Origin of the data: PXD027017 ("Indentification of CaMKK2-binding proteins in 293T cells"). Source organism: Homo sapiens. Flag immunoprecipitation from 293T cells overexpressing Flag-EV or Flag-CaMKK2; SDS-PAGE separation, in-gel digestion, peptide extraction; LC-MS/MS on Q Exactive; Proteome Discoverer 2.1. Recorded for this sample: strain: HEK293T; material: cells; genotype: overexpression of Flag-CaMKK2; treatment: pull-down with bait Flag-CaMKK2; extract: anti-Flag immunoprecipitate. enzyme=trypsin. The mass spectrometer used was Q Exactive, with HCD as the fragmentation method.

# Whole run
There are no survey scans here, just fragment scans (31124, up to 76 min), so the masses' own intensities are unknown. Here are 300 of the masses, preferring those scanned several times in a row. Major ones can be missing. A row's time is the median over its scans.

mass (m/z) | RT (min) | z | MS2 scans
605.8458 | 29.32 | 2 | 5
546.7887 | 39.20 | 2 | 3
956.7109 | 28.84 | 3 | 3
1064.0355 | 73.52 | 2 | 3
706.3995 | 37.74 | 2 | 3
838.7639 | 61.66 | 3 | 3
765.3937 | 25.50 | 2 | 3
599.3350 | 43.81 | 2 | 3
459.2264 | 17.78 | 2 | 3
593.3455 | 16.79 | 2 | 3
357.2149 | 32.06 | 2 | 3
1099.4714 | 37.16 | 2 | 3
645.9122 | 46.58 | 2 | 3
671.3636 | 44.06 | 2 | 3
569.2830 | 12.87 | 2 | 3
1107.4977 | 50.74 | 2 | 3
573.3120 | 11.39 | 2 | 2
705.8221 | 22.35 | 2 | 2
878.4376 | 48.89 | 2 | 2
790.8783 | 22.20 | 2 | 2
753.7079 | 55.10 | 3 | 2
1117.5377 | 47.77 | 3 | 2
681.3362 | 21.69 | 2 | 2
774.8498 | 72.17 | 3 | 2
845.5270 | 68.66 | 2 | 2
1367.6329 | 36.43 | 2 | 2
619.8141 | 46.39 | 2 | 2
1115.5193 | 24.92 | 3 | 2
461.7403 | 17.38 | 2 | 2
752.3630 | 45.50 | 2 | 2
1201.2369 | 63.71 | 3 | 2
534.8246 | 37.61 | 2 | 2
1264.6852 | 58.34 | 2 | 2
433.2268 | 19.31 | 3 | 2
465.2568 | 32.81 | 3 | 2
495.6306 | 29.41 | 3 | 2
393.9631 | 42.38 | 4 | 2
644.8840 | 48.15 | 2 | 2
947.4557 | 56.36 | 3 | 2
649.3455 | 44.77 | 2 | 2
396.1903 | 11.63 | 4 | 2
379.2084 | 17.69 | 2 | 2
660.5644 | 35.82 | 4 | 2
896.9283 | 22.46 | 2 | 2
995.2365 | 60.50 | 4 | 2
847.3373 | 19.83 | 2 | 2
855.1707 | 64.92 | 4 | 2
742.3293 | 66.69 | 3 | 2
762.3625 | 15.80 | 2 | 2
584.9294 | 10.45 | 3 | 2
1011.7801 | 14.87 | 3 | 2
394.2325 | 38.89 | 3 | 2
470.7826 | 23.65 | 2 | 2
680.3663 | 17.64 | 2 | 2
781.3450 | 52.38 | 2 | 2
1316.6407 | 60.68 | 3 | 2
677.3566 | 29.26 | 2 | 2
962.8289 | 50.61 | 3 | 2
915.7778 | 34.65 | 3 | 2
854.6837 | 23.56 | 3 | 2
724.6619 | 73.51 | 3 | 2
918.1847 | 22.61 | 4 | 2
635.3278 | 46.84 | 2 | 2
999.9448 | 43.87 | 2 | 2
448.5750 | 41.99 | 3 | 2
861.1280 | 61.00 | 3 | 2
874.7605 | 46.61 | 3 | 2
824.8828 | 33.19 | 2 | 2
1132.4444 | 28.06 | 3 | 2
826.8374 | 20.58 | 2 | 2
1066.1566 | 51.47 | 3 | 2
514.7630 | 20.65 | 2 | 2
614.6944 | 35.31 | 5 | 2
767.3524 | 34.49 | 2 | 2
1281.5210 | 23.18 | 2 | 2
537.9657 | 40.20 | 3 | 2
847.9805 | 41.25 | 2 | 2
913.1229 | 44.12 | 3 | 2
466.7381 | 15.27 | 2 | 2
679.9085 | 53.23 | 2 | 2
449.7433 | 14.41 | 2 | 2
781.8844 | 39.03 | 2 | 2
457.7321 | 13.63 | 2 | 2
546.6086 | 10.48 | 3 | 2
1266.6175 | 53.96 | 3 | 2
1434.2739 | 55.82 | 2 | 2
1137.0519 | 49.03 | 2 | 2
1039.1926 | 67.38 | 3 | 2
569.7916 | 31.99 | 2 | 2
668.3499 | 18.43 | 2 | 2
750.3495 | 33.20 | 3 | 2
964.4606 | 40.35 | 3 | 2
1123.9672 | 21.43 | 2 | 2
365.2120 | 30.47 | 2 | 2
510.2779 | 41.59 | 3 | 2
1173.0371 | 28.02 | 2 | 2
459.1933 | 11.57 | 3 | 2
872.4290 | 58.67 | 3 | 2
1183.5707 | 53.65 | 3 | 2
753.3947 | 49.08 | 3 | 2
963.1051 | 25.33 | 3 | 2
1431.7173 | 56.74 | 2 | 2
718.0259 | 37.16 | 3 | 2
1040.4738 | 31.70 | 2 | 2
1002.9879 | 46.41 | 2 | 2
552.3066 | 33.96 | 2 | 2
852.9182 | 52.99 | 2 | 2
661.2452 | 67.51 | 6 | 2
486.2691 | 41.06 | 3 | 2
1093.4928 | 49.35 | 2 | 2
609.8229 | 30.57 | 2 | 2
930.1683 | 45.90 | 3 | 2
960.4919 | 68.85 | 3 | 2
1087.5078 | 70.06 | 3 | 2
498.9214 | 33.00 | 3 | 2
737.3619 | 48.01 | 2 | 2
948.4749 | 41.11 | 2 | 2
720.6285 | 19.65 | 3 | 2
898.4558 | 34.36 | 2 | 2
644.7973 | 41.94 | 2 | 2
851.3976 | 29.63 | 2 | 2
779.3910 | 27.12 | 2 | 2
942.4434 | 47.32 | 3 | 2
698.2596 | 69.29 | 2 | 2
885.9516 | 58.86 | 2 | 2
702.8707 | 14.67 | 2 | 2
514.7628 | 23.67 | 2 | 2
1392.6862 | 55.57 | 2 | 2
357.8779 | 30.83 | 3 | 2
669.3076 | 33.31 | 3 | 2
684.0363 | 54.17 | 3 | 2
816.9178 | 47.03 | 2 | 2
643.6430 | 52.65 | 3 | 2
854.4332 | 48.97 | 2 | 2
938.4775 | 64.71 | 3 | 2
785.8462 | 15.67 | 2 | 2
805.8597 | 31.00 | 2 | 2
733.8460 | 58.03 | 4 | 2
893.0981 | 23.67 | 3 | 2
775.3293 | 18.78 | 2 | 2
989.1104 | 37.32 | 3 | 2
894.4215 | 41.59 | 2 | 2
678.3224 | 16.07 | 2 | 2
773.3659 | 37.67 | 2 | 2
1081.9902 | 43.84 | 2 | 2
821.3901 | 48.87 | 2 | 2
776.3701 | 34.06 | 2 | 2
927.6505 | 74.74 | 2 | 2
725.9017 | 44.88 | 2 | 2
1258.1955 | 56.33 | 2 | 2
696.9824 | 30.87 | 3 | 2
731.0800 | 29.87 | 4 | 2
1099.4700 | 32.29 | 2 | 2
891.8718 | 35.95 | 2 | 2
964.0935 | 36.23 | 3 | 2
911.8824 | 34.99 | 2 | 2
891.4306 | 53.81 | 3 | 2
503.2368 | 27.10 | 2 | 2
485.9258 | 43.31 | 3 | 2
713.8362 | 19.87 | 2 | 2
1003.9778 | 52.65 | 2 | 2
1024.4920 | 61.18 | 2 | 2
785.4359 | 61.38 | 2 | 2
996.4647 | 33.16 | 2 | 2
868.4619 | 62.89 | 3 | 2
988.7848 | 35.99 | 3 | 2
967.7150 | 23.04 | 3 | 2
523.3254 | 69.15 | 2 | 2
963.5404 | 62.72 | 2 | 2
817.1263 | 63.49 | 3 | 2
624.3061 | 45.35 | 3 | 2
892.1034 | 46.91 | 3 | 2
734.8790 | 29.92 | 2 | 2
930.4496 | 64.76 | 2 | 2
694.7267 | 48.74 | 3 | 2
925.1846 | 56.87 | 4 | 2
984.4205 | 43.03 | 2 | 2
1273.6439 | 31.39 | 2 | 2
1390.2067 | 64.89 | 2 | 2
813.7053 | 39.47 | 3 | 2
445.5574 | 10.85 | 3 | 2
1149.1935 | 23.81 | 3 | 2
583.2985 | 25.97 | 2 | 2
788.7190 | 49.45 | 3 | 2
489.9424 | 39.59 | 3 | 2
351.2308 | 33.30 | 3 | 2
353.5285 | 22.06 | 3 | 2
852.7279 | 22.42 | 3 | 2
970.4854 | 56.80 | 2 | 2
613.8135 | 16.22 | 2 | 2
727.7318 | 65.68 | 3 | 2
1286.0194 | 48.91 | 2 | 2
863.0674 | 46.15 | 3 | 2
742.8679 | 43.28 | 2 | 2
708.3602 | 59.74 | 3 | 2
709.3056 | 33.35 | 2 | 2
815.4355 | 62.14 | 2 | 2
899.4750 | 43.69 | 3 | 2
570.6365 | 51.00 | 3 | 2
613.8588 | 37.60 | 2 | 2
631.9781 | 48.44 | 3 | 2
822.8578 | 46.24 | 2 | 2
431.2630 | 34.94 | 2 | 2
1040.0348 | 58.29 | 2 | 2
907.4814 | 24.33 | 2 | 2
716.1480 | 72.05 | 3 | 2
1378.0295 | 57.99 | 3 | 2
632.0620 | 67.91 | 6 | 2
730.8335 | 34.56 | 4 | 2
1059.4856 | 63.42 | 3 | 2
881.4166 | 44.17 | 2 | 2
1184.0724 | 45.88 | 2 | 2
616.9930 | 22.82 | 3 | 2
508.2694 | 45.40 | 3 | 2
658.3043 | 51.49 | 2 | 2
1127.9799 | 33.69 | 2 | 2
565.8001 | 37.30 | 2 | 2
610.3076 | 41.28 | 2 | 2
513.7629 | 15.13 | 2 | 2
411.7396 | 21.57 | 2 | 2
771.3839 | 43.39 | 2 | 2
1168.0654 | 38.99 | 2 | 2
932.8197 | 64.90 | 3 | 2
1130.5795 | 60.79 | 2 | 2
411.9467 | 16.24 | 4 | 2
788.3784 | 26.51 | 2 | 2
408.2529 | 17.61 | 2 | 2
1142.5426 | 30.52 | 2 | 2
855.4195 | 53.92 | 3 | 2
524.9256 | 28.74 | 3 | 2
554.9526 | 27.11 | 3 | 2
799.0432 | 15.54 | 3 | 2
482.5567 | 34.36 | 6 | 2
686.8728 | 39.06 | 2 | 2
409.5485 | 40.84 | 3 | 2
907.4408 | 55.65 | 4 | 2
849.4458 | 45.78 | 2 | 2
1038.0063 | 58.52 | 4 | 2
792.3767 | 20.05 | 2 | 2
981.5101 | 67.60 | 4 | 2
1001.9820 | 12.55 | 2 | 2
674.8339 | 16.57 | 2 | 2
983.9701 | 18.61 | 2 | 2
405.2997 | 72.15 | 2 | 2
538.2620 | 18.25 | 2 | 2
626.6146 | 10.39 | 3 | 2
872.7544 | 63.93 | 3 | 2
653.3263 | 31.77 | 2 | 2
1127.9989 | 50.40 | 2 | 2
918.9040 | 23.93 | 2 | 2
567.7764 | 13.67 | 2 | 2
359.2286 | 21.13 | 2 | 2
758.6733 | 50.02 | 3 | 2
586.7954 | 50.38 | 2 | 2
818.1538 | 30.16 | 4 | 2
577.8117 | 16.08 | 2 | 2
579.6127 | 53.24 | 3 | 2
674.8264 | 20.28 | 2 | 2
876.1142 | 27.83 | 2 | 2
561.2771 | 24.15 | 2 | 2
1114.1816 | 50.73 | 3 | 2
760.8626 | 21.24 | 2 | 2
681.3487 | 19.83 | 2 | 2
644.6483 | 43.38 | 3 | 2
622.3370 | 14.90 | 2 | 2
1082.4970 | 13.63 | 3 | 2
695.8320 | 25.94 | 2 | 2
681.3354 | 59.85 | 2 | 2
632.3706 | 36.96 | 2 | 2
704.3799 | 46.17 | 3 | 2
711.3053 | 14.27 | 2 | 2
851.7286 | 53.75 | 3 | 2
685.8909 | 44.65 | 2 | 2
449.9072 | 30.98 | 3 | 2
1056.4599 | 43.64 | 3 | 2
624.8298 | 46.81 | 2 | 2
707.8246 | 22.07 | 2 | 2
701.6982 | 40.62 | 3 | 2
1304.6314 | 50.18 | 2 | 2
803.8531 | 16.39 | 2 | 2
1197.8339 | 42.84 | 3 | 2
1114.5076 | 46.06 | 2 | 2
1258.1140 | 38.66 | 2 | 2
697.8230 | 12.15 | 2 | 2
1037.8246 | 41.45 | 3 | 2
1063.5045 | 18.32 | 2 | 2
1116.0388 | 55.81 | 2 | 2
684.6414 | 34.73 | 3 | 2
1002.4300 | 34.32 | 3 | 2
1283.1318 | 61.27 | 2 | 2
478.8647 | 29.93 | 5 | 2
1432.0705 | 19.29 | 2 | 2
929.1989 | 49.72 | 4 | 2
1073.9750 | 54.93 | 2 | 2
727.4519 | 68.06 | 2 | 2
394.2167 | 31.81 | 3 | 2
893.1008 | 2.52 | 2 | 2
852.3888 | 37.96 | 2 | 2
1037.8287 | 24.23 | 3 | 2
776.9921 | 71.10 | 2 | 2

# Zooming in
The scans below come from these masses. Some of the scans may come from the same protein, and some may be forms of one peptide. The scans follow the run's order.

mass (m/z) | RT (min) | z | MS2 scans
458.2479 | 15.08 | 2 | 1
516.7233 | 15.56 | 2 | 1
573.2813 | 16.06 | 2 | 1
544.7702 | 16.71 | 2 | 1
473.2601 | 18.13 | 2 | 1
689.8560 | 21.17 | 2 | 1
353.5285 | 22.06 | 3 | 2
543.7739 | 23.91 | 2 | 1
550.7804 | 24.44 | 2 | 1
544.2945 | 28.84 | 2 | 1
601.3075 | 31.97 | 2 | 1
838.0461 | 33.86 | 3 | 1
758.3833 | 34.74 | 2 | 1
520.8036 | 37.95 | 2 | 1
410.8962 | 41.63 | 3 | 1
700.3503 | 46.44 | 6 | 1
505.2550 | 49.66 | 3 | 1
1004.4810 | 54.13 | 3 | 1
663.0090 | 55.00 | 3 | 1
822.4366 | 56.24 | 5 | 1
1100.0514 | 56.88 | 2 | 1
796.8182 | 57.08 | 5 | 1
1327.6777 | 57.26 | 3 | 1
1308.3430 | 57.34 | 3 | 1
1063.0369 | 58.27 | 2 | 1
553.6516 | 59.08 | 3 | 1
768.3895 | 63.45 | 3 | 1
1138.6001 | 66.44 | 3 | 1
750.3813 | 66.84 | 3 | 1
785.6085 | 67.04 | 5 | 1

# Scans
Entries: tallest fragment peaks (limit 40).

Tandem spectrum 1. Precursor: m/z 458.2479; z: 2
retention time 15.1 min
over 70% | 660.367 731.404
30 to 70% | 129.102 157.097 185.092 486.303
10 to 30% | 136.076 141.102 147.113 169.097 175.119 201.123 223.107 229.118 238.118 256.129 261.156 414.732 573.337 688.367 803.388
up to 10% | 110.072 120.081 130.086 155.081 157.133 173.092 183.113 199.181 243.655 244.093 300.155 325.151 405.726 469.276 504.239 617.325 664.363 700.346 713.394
Fragment ions: 175.119: y1 +R, 486.303: y4 +PLT, 243.655: y4++, 573.337: y5 +S, 660.367: y6 +S, 731.404: y7 +A, 414.732: y8++ +P, 185.092: b2 +SP, 256.129: b3 +A, 469.276: y4-NH3, 713.394: y7-H2O, 405.726: y8-H2O++, 238.118: b3-H2O, 325.151: b4-H2O, 157.097: a2, 141.102: internal PA-CO, 169.097: internal PA
What it could be:
1) SPASSPLTR (0.99)

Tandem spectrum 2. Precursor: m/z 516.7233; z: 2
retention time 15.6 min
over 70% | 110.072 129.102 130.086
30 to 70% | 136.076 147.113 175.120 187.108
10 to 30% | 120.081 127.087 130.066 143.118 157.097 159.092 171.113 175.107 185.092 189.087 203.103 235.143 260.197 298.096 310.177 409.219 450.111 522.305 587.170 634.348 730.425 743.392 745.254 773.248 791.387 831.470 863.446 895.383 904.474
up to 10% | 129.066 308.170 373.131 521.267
Fragment ions: 147.113: y1 +K, 260.197: y2 +I, 895.383: y6, 298.096: b2 +HC[+57.0215], 587.170: b4 +C[+57.0215]E, 773.248: b5 +W, 129.102: y1-H2O, 130.086: y1-NH3, 745.254: a5, 450.111: internal C[+57.0215]C[+57.0215]E, 110.072: immonium H, 159.092: immonium W
What it could be:
1) HC[+57.0215]C[+57.0215]EWIK (0.98)

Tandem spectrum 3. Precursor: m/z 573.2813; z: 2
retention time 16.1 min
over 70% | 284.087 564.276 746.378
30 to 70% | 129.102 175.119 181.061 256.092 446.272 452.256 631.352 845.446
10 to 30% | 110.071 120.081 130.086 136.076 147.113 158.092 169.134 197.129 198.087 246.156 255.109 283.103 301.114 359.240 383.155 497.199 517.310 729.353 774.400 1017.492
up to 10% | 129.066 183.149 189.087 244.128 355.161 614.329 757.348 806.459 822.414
Fragment ions: 175.119: y1 +R, 246.156: y2 +A, 359.240: y3 +L, 446.272: y4 +S, 517.310: y5 +A, 631.352: y6 +N, 746.378: y7 +D, 845.446: y8 +V, 1017.492: y9 +D[+57.0215], 301.114: b2 +QD[+57.0215], 158.092: y1-NH3, 614.329: y6-NH3, 729.353: y7-NH3, 283.103: b2-H2O, 284.087: b2-NH3, 383.155: b3-NH3, 497.199: b4-H2O, 564.276: precursor-H2O++
What it could be:
1) QD[+57.0215]VDNASLAR (0.90)

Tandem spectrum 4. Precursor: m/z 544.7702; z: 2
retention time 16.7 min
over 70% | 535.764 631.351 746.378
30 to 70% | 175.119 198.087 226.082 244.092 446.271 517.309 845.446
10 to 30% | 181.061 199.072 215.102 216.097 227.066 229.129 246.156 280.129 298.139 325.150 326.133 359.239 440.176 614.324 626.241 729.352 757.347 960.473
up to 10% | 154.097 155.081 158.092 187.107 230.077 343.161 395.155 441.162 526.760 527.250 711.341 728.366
Relative to scan 3, the neutral mass is about 57.02 Da lighter. Recurring here: scan 3's y1, y2, y3, y4, y5, y6, y7 and y8. Shifted by that mass: that scan's b2 to 244.092, y9 to 960.473.
Fragment ions: 175.119: y1 +R, 246.156: y2 +A, 359.239: y3 +L, 446.271: y4 +S, 517.309: y5 +A, 631.351: y6 +N, 746.378: y7 +D, 845.446: y8 +V, 960.473: y9 +D, 244.092: b2 +QD, 343.161: b3 +V, 158.092: y1-NH3, 229.129: y2-NH3, 614.324: y6-NH3, 728.366: y7-H2O, 729.352: y7-NH3, 226.082: b2-H2O, 227.066: b2-NH3, 325.150: b3-H2O, 326.133: b3-NH3, 440.176: b4-H2O, 441.162: b4-NH3, 626.241: b6-NH3, 216.097: a2, 535.764: precursor-H2O++, 187.107: internal DV-CO, 215.102: internal DV, 230.077: internal DN
What it could be:
1) QDVDNASLAR (0.99)

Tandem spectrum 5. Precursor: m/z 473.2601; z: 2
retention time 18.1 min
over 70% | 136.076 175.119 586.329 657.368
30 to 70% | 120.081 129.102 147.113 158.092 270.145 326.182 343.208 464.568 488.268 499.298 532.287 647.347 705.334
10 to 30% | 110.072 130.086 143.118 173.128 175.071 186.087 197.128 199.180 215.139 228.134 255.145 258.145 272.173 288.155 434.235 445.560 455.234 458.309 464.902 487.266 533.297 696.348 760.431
Fragment ions: 147.113: y1 +K, 647.347: y5, 760.431: y6 +L, 186.087: b2 +QG, 129.102: y1-H2O, 130.086: y1-NH3, 158.092: a2
What it could be:
1) QGLQERSK (0.60)

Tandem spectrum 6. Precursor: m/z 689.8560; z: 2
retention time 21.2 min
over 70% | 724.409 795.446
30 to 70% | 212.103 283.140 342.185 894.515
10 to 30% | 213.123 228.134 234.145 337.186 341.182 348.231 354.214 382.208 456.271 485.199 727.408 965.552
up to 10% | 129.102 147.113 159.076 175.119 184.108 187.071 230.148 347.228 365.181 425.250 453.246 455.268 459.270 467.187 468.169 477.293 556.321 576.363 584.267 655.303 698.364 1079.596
Fragment ions: 175.119: y1 +R, 459.270: y4 +QGV, 556.321: y5 +P, 724.409: y7 +PA, 795.446: y8 +A, 894.515: y9 +V, 965.552: y10 +A, 1079.596: y11 +N, 485.199: b5, 584.267: b6 +V, 655.303: b7 +A, 467.187: b5-H2O, 468.169: b5-NH3, 184.108: internal PN-CO, 212.103: internal PN, 283.140: internal PNA, 337.186: internal APAP, 382.208: internal PNAV, 453.246: internal PNAVA
What it could be:
1) SDPNAVAPAPQGVR (0.99)

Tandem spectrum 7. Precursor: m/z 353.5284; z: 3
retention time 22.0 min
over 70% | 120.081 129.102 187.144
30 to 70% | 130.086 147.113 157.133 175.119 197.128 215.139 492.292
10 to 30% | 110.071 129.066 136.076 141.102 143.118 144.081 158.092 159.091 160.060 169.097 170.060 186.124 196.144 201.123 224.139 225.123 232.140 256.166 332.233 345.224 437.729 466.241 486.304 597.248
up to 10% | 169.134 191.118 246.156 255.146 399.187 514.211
Fragment ions: 147.113: y1 +K, 437.729: y9++, 129.102: y1-H2O, 130.086: y1-NH3, 224.139: b3-H2O, 157.133: a2
What it could be:
1) ALGNM[+15.9949]ALGAPK (0.50)

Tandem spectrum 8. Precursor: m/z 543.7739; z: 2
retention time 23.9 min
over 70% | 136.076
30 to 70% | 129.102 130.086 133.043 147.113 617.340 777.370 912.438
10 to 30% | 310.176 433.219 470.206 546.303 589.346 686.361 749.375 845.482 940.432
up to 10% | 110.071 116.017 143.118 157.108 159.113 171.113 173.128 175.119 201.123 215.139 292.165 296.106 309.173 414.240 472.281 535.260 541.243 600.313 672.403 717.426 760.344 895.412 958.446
Fragment ions: 147.113: y1 +K, 310.176: y2 +Y, 470.206: y3 +C[+57.0215], 541.243: y4 +A, 433.219: b3 +RFE, 546.303: b4 +I, 617.340: b5 +A, 309.173: b5++, 777.370: b6 +C[+57.0215], 940.432: b7 +Y, 129.102: y1-H2O, 130.086: y1-NH3, 292.165: y2-H2O, 600.313: b5-NH3, 760.344: b6-NH3, 589.346: a5, 749.375: a6, 912.438: a7, 535.260: precursor-NH3++, 133.043: immonium C(cam), 136.076: immonium Y
What it could be:
1) RFEIAC[+57.0215]YK (0.99)

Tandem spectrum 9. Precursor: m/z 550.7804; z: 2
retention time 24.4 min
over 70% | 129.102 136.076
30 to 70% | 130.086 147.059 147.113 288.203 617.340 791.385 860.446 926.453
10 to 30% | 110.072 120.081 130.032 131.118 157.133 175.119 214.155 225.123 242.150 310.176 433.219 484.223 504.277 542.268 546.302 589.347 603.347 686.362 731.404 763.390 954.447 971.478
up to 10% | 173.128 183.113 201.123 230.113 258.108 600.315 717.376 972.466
Relative to scan 8, the neutral mass is about 14.01 Da heavier. Recurring here: that scan's b3, b4, b5, y1 and y2. Moved by the same mass: scan 8's b6 to 791.385, b7 to 954.447, y3 to 484.223.
Fragment ions: 147.113: y1 +K, 310.176: y2 +Y, 484.223: y3 +C[+71.0371], 433.219: b3 +RFE, 546.302: b4 +I, 617.340: b5 +A, 791.385: b6 +C[+71.0371], 954.447: b7 +Y, 129.102: y1-H2O, 130.086: y1-NH3, 600.315: b5-NH3, 589.347: a5, 763.390: a6, 926.453: a7, 542.268: precursor-NH3++, 120.081: immonium F, 136.076: immonium Y
What it could be:
1) RFEIAC[+71.0371]YK (0.90)

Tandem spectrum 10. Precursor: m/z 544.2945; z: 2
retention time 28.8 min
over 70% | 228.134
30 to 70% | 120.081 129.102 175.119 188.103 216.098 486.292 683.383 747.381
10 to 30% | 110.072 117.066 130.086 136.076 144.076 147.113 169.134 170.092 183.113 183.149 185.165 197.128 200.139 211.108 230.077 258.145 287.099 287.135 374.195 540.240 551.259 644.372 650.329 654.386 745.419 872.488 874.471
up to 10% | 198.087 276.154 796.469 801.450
Fragment ions: 175.119: y1 +R, 551.259: y5, 650.329: y6 +V, 747.381: y7 +P, 374.195: y7++, 228.134: b2 +LN, 683.383: y7-CH4SO, 796.469: y8-CH4SO, 211.108: b2-NH3, 200.139: a2
What it could be:
1) LNLPVM[+15.9949]GATR (0.90)

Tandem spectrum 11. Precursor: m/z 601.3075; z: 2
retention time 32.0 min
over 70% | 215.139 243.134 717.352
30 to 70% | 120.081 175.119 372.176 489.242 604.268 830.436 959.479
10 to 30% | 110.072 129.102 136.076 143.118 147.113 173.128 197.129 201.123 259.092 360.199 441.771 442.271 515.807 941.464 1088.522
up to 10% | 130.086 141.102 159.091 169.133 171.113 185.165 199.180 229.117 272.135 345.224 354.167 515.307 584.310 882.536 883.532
Fragment ions: 175.119: y1 +R, 360.199: y3 +AN, 489.242: y4 +E, 604.268: y5 +D, 717.352: y6 +L, 830.436: y7 +I, 959.479: y8 +E, 1088.522: y9 +E, 243.134: b2 +LE, 372.176: b3 +E, 272.135: y2-NH3, 941.464: y8-H2O, 354.167: b3-H2O, 215.139: a2, 201.123: internal LD-CO, 229.117: internal LD, 259.092: internal EE
What it could be:
1) LEEILDEANR (0.99)

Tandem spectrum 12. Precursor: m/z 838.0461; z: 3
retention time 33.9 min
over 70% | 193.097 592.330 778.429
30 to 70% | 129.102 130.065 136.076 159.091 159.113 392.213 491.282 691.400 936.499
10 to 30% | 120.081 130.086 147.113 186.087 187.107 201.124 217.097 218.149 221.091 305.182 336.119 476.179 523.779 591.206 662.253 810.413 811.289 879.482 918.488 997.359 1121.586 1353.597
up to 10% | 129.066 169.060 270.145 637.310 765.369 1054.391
Fragment ions: -
What it could be: no confident match

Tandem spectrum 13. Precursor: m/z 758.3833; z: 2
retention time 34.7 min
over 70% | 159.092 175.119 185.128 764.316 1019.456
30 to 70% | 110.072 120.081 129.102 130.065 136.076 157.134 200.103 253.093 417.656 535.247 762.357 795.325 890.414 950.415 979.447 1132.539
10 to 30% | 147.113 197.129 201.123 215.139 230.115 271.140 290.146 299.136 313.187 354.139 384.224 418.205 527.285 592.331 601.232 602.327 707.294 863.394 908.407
Fragment ions: 175.119: y1 +R, 290.146: y2 +D, 418.205: y3 +Q, 602.327: y5 +AL, 762.357: y6 +C[+57.0215], 890.414: y7 +Q, 1019.456: y8 +E, 1132.539: y9 +L, 185.128: b2 +LA, 384.224: b4 +AQ, 157.134: a2, 271.140: internal AAQ, 313.187: internal AQL
What it could be:
1) LAAQLEQC[+57.0215]ALQDR (0.99)

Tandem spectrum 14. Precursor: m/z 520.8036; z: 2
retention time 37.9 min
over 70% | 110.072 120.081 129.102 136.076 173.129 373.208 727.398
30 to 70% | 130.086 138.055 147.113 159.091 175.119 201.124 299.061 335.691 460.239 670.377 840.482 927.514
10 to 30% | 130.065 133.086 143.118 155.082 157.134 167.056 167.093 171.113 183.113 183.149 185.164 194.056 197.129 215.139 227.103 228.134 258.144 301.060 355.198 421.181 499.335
Fragment ions: 147.113: y1 +K, 373.208: y3 +PE, 460.239: y4 +S, 670.377: y6 +PL, 335.691: y6++, 727.398: y7 +G, 840.482: y8 +L, 927.514: y9 +S, 201.124: b2 +LS, 129.102: y1-H2O, 130.086: y1-NH3, 258.144: y2-H2O, 355.198: y3-H2O, 183.113: b2-H2O, 173.129: a2, 143.118: internal LG-CO, 155.082: internal GP, 171.113: internal LG, 227.103: internal PE
What it could be:
1) LSLGPLSPEK (0.99)

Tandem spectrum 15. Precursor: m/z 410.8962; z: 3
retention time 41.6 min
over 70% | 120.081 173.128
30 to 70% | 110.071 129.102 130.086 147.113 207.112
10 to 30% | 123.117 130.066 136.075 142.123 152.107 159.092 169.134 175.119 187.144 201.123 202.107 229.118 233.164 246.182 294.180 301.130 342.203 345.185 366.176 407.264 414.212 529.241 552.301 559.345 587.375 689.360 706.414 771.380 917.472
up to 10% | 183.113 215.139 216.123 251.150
Fragment ions: 147.113: y1 +K, 552.301: y4 +YLE, 689.360: y5 +H, 345.185: y5++, 917.472: y7 +DL, 215.139: b2 +LT, 129.102: y1-H2O, 130.086: y1-NH3, 130.066: y2-NH3++, 187.144: a2, 366.176: internal DLH, 414.212: internal LHY, 529.241: internal DLHY, 110.071: immonium H, 136.075: immonium Y
What it could be:
1) LTVDLHYLEK (0.99)

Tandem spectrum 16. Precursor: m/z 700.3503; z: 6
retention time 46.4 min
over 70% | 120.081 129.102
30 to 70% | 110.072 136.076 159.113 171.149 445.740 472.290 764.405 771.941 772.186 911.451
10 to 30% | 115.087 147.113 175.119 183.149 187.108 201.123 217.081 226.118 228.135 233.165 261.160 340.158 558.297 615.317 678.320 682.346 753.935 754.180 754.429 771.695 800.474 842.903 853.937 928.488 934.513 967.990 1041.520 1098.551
Fragment ions: 175.119: y1 +R, 472.290: y4 +PSL, 853.937: y14++, 911.451: y15++ +D, 967.990: y16++ +L, 1041.520: y17++ +F, 1098.551: y18++ +N, 445.740: b8++, 558.297: b10++ +PQ, 615.317: b11++ +N, 228.135: y4-NH3++, 110.072: immonium H, 120.081: immonium F
What it could be:
1) HKPELSPTPQNVQTDDTLNFLDTC[+57.0215]DLHTEHIKPSLR (0.90)

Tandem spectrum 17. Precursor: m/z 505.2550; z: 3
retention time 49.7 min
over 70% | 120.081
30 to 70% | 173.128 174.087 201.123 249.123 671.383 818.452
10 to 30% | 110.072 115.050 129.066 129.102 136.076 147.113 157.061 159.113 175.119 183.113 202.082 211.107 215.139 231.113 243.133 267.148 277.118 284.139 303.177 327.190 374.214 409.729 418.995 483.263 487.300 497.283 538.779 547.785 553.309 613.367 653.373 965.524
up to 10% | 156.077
Fragment ions: -
What it could be: no peptide assigned

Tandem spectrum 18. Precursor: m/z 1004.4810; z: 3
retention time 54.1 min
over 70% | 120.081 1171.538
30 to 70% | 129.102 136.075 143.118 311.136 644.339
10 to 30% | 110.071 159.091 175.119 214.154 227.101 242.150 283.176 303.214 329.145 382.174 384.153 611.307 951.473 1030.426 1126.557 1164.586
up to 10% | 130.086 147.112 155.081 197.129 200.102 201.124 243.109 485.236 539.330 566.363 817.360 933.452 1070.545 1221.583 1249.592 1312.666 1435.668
Fragment ions: 175.119: y1 +R, 303.214: y2 +K, 644.339: y5 +PED, 1126.557: y10, 1312.666: y11 +W, 1171.538: y22++, 1249.592: y24++ +GV, 329.145: b3 +EAQ, 311.136: b3-H2O, 382.174: b4-H2O, 242.150: internal ALG, 159.091: immonium W
What it could be:
1) EAQALGVPGGSAETTEAEWGPAAWPEDKR as its M+1 isotope (0.90)

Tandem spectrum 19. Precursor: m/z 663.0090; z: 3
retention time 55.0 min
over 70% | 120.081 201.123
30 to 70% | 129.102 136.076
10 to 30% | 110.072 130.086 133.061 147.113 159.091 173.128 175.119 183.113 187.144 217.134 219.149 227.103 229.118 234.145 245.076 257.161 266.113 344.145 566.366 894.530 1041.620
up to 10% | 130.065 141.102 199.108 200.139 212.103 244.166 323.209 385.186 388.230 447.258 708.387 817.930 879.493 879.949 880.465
Fragment ions: 147.113: y1 +K, 234.145: y2 +S, 447.258: y4 +NV, 879.493: y8, 708.387: y12++, 879.949: y15++ +DEV, 229.118: b2 +DL, 344.145: b3 +D, 129.102: y1-H2O, 130.086: y1-NH3, 201.123: a2, 245.076: internal DE, 110.072: immonium H, 120.081: immonium F
What it could be:
1) DLDEVLQTH[+57.0215]SVFVNVSK (0.35)

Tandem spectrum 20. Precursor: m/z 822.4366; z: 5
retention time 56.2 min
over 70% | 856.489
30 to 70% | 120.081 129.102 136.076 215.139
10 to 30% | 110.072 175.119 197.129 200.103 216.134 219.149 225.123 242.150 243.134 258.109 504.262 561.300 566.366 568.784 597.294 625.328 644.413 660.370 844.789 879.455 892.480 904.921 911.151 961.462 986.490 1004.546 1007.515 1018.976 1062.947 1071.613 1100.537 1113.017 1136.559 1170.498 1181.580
Fragment ions: 175.119: y1 +R, 644.413: y6, 856.489: y8 +PD, 1071.613: y10 +SK, 844.789: y22+++, 911.151: y24+++ +AQ, 879.455: b7, 1007.515: b8 +Q, 504.262: b8++, 1136.559: b9 +E, 568.784: b9++, 625.328: b10++ +L, 110.072: immonium H
What it could be:
1) KLHEEEIQELQAQIQEQH[+57.0215]VQIDVDVSKPDLTAALR (0.15)
2) KLHEEEIQELQAQIQEQHVQID[+57.0215]VDVSKPDLTAALR (0.05)
3) KLHEEEIQELQAQIQEQHVQIDVD[+57.0215]VSKPDLTAALR (0.05)
4) KLHEEEIQELQAQIQE[+57.0215]QHVQIDVDVSKPDLTAALR (0.05)
Positional isomers that this scan does not fully resolve.

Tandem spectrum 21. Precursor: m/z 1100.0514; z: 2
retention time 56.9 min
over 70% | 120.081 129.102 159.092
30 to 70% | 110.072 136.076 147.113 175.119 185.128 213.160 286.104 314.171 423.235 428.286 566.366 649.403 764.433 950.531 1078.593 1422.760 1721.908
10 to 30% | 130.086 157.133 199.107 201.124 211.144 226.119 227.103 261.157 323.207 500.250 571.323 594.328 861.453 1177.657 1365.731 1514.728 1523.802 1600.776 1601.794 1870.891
Fragment ions: 175.119: y1 +R, 423.235: y3 +FT, 649.403: y5 +LI, 764.433: y6 +D, 950.531: y8 +SV, 1078.593: y9 +Q, 1177.657: y10 +V, 1365.731: y12 +ST, 1422.760: y13 +G, 1523.802: y14 +T, 1721.908: y16 +PT, 861.453: y16++, 286.104: b3-H2O, 120.081: immonium F
What it could be:
1) DTSSSPTTGSTVQSVDLIFTR (0.90)

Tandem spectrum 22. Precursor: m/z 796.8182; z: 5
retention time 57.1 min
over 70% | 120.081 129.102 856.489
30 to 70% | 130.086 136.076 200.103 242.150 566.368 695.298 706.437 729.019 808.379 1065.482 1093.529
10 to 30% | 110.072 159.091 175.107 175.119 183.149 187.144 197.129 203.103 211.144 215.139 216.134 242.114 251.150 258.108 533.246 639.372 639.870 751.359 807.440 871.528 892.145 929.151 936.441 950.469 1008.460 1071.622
Fragment ions: -
What it could be: unassigned

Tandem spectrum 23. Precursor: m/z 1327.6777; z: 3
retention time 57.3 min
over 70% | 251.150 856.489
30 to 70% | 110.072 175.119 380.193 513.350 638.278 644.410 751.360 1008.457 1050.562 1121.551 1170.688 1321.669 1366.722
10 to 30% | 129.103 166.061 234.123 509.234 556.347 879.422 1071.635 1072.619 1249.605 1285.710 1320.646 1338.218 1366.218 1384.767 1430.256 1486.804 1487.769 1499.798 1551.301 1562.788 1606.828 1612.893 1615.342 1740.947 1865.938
Fragment ions: -
What it could be: no confident match

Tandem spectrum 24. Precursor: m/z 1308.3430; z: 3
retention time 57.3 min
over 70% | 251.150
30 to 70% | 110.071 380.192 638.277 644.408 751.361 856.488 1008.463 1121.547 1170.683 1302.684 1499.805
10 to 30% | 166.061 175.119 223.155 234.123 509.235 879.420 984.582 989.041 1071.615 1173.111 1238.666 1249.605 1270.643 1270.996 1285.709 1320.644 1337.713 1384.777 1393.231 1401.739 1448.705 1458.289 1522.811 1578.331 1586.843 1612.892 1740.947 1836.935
Fragment ions: 175.119: y1 +R, 644.408: y6, 856.488: y8 +PD, 984.582: y9 +K, 1071.615: y10 +S, 1170.683: y11 +V, 1285.709: y12 +D, 1384.777: y13 +V, 1499.805: y14 +D, 1612.892: y15 +I, 1740.947: y16 +Q, 989.041: y18++ +HV, 1337.713: y24++, 1401.739: y25++ +Q, 1458.289: y26++ +L, 1522.811: y27++ +E, 1586.843: y28++ +Q, 1836.935: y32++, 1270.643: y33+++ +H, 251.150: b2 +LH, 380.192: b3 +E, 509.235: b4 +E, 638.277: b5 +E, 751.361: b6 +I, 879.420: b7 +Q, 1008.463: b8 +E, 1121.547: b9 +L, 1249.605: b10 +Q, 1320.644: b11 +A, 1448.705: b12 +Q, 1173.111: y21-NH3++, 1393.231: y25-NH3++, 1578.331: y28-NH3++, 223.155: a2, 110.071: immonium H
What it could be:
1) LHEEEIQELQAQIQEQHVQIDVDVSKPDLTAALR (0.99)

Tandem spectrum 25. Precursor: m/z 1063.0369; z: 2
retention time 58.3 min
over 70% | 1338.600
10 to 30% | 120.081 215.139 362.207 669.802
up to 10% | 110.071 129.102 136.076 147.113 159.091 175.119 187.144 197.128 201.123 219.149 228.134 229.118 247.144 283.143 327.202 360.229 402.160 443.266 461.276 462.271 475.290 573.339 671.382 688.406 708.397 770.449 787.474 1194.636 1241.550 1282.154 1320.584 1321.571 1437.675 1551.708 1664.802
Fragment ions: 175.119: y1 +R, 462.271: y4 +SLS, 1241.550: y10, 1338.600: y11 +P, 669.802: y11++, 1437.675: y12 +V, 1551.708: y13 +N, 1664.802: y14 +L, 215.139: b2 +TL, 362.207: b3 +F, 461.276: b4 +V, 688.406: b6 +LN, 787.474: b7 +V, 1320.584: y11-H2O, 1321.571: y11-NH3, 197.128: b2-H2O, 443.266: b4-H2O, 671.382: b6-NH3, 770.449: b7-NH3, 187.144: a2, 201.123: internal SL, 219.149: internal FV-CO, 228.134: internal LN, 247.144: internal FV, 327.202: internal VLN, 360.229: internal LFV, 120.081: immonium F, 136.076: immonium Y
What it could be:
1) TLFVLNVPPYC[+57.0215]TEESLSR (0.99)

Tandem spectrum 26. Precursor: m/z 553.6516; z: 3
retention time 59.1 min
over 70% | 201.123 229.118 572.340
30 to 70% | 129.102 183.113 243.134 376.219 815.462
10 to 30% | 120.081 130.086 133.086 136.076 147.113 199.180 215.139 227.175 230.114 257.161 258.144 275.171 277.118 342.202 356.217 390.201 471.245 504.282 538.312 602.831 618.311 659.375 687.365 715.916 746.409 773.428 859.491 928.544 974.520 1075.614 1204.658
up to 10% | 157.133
Fragment ions: 815.462: y7, 928.544: y8 +L, 1075.614: y9 +M[+15.9949], 659.375: y11++ +NK, 715.916: y12++ +I, 229.118: b2 +DL, 342.202: b3 +I, 201.123: a2
What it could be:
1) DLINKM[+15.9949]LTINPSKR (0.85)

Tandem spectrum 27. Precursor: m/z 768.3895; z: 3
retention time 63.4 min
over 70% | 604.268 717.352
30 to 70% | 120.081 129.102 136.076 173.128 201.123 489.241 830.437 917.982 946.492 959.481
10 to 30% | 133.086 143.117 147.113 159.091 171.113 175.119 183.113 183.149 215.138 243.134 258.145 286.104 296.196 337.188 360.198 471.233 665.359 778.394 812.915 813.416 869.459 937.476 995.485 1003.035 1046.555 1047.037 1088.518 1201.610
Against scan 11, this peptide measures about 1101.55 Da heavier. Shared peaks include scan 11's y1, y3, y4, y5, y6, y7, y8 and y9.
Fragment ions: 175.119: y1 +R, 360.198: y3 +AN, 489.241: y4 +E, 604.268: y5 +D, 717.352: y6 +L, 830.437: y7 +I, 959.481: y8 +E, 1088.518: y9 +E, 1201.610: y10 +L, 665.359: y11++ +K, 778.394: y13++ +PE, 995.485: y17++, 201.123: b2 +LS, 471.233: y4-H2O, 813.416: y7-NH3, 812.915: y14-H3PO4++, 869.459: y15-H3PO4++, 917.982: y16-H3PO4++, 946.492: y17-H3PO4++, 1003.035: y18-H3PO4++, 1046.555: y19-H3PO4++, 183.113: b2-H2O, 296.196: b3-H2O, 173.128: a2, 143.117: internal LG-CO, 171.113: internal LG, 215.138: internal LE-CO, 243.134: internal LE, 258.145: internal EK
What it could be:
1) LSLGPLS[+79.9663]PEKLEEILDEANR (0.98)

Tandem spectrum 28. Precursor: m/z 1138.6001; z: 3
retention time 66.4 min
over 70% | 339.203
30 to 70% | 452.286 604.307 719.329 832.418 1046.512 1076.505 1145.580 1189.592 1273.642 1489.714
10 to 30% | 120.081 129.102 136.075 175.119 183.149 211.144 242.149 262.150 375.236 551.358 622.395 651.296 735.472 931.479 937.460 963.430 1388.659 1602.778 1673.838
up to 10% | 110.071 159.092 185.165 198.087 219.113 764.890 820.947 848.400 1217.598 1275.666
Fragment ions: 175.119: y1 +R, 262.150: y2 +S, 375.236: y3 +L, 604.307: y5 +ND, 719.329: y6 +D, 832.418: y7 +L, 931.479: y8 +V, 1046.512: y9 +D, 1145.580: y10 +V, 1273.642: y12 +GA, 1388.659: y13 +D, 1489.714: y14 +T, 1602.778: y15 +L, 1673.838: y16 +A, 219.113: b2 +AF, 848.400: b7, 963.430: b8 +D, 1076.505: b9 +I, 1189.592: b10 +I, 183.149: internal IP-CO, 211.144: internal IP, 242.149: internal IQ, 339.203: internal PIQ, 452.286: internal IPIQ, 551.358: internal PIQLV, 622.395: internal PIQLVA, 120.081: immonium F
What it could be:
1) AFLC[+57.0215]EVQDIIPIQLVALTDGAVDVLDNDLSR as its M+1 isotope (0.98)

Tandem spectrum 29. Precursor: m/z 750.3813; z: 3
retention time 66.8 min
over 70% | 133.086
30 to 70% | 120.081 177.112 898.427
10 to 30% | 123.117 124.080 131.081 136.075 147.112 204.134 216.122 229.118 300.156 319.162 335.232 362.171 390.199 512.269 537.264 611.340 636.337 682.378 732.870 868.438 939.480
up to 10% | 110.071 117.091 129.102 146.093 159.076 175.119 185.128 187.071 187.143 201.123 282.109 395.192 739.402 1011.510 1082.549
Fragment ions: 147.112: y1 +K, 204.134: y2 +G, 319.162: y3 +D, 390.199: y4 +A, 537.264: y5 +F, 636.337: y6 +V, 898.427: y8 +FD, 1011.510: y9 +L, 1082.549: y10 +A, 512.269: b5, 611.340: b6 +V, 682.378: b7 +A, 739.402: b8 +G, 868.438: b9 +E, 939.480: b10 +A, 129.102: y1-H2O, 282.109: b3-H2O, 395.192: b4-H2O, 159.076: internal GE-CO, 185.128: internal AL, 187.071: internal GE, 201.123: internal SL, 229.118: internal LD, 300.156: internal ALD, 362.171: internal FDV, 120.081: immonium F
What it could be:
1) DPSLVVAGEALDALFDVFADGK (0.99)

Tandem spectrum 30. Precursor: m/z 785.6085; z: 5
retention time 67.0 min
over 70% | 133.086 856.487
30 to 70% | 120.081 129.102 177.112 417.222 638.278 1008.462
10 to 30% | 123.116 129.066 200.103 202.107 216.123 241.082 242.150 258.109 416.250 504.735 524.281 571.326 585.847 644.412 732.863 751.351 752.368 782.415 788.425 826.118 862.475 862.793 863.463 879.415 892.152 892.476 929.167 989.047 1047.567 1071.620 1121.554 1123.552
Fragment ions: 644.412: y6, 856.487: y8 +PD, 1071.620: y10 +SK, 585.847: y11++ +V, 989.047: y18++, 892.152: y24+++, 638.278: b5, 751.351: b6 +I, 879.415: b7 +Q, 1008.462: b8 +E, 504.735: b8++, 1121.554: b9 +L, 862.475: y16-NH3++
What it could be:
1) LHEEEIQELQAQIQEQHVQIDVDVSKPDLTAALR as its M+1 isotope (0.75)

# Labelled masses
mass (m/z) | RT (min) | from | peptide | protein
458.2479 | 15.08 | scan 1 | SPASSPLTR | PSRC1
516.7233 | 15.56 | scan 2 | HC[+57.0215]C[+57.0215]EWIK | HAUS6
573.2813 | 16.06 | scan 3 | QD[+57.0215]VDNASLAR | VIM
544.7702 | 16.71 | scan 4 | QDVDNASLAR | VIM
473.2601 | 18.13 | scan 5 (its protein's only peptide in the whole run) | QGLQERSK (uncertain) | GTF3C4, if the peptide is right (rests on one peptide)
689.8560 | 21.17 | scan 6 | SDPNAVAPAPQGVR | PSRC1
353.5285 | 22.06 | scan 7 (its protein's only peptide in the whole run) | ALGNM[+15.9949]ALGAPK (uncertain) | MROH2A, if the peptide is right (rests on one peptide)
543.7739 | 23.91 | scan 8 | RFEIAC[+57.0215]YK | SBDS
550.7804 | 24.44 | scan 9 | RFEIAC[+71.0371]YK | SBDS
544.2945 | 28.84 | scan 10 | LNLPVM[+15.9949]GATR | PSRC1
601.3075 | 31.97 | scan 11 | LEEILDEANR | PSRC1
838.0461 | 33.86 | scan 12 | not assigned | -
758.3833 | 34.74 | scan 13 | LAAQLEQC[+57.0215]ALQDR | PSRC1
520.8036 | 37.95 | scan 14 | LSLGPLSPEK | PSRC1
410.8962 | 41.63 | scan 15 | LTVDLHYLEK | HAUS6
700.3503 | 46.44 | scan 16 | HKPELSPTPQNVQTDDTLNFLDTC[+57.0215]DLHTEHIKPSLR | HAUS6
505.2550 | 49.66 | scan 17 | not assigned | -
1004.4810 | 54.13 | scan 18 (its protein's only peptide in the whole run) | EAQALGVPGGSAETTEAEWGPAAWPEDKR as its M+1 isotope | LENG9 (rests on one peptide)
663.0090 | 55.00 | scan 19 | DLDEVLQTH[+57.0215]SVFVNVSK (only a guess) | SBDS, if the peptide is right
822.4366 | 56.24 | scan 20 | KLHEEEIQELQAQIQEQH[+57.0215]VQIDVDVSKPDLTAALR (only a guess) | VIM, if the peptide is right
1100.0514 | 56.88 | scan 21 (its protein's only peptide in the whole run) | DTSSSPTTGSTVQSVDLIFTR | RWDD2B (rests on one peptide)
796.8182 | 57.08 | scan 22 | not assigned | -
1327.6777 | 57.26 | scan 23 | not assigned | -
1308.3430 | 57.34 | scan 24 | LHEEEIQELQAQIQEQHVQIDVDVSKPDLTAALR | VIM
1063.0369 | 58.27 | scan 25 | TLFVLNVPPYC[+57.0215]TEESLSR | RRP7A
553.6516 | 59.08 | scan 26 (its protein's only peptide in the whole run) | DLINKM[+15.9949]LTINPSKR | CAMK2A (rests on one peptide)
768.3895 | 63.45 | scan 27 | LSLGPLS[+79.9663]PEKLEEILDEANR | PSRC1
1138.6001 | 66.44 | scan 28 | AFLC[+57.0215]EVQDIIPIQLVALTDGAVDVLDNDLSR as its M+1 isotope | ARHGAP35
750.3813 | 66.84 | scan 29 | DPSLVVAGEALDALFDVFADGK | HEATR3
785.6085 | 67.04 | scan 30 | LHEEEIQELQAQIQEQHVQIDVDVSKPDLTAALR as its M+1 isotope (uncertain) | VIM, if the peptide is right

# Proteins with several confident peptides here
- Scans 1, 6, 10, 11, 13, 14 and 27: 7 peptides of Proline/serine-rich coiled-coil protein 1 (PSRC1, Q6PGN9). These scans cover residues 50-96, 186-194 and 338-347 of its 363 residues.
- Scans 2, 15 and 16: 3 peptides of HAUS augmin-like complex subunit 6 (HAUS6, Q7Z4H7). These scans cover residues 92-98, 330-339 and 862-897 of its 955 residues.
- Scans 3, 4 and 24: 2 peptides of Vimentin (VIM, P08670). These scans cover residues 208-217 and 237-270 of its 466 residues. Scans 20 and 30 may belong here too.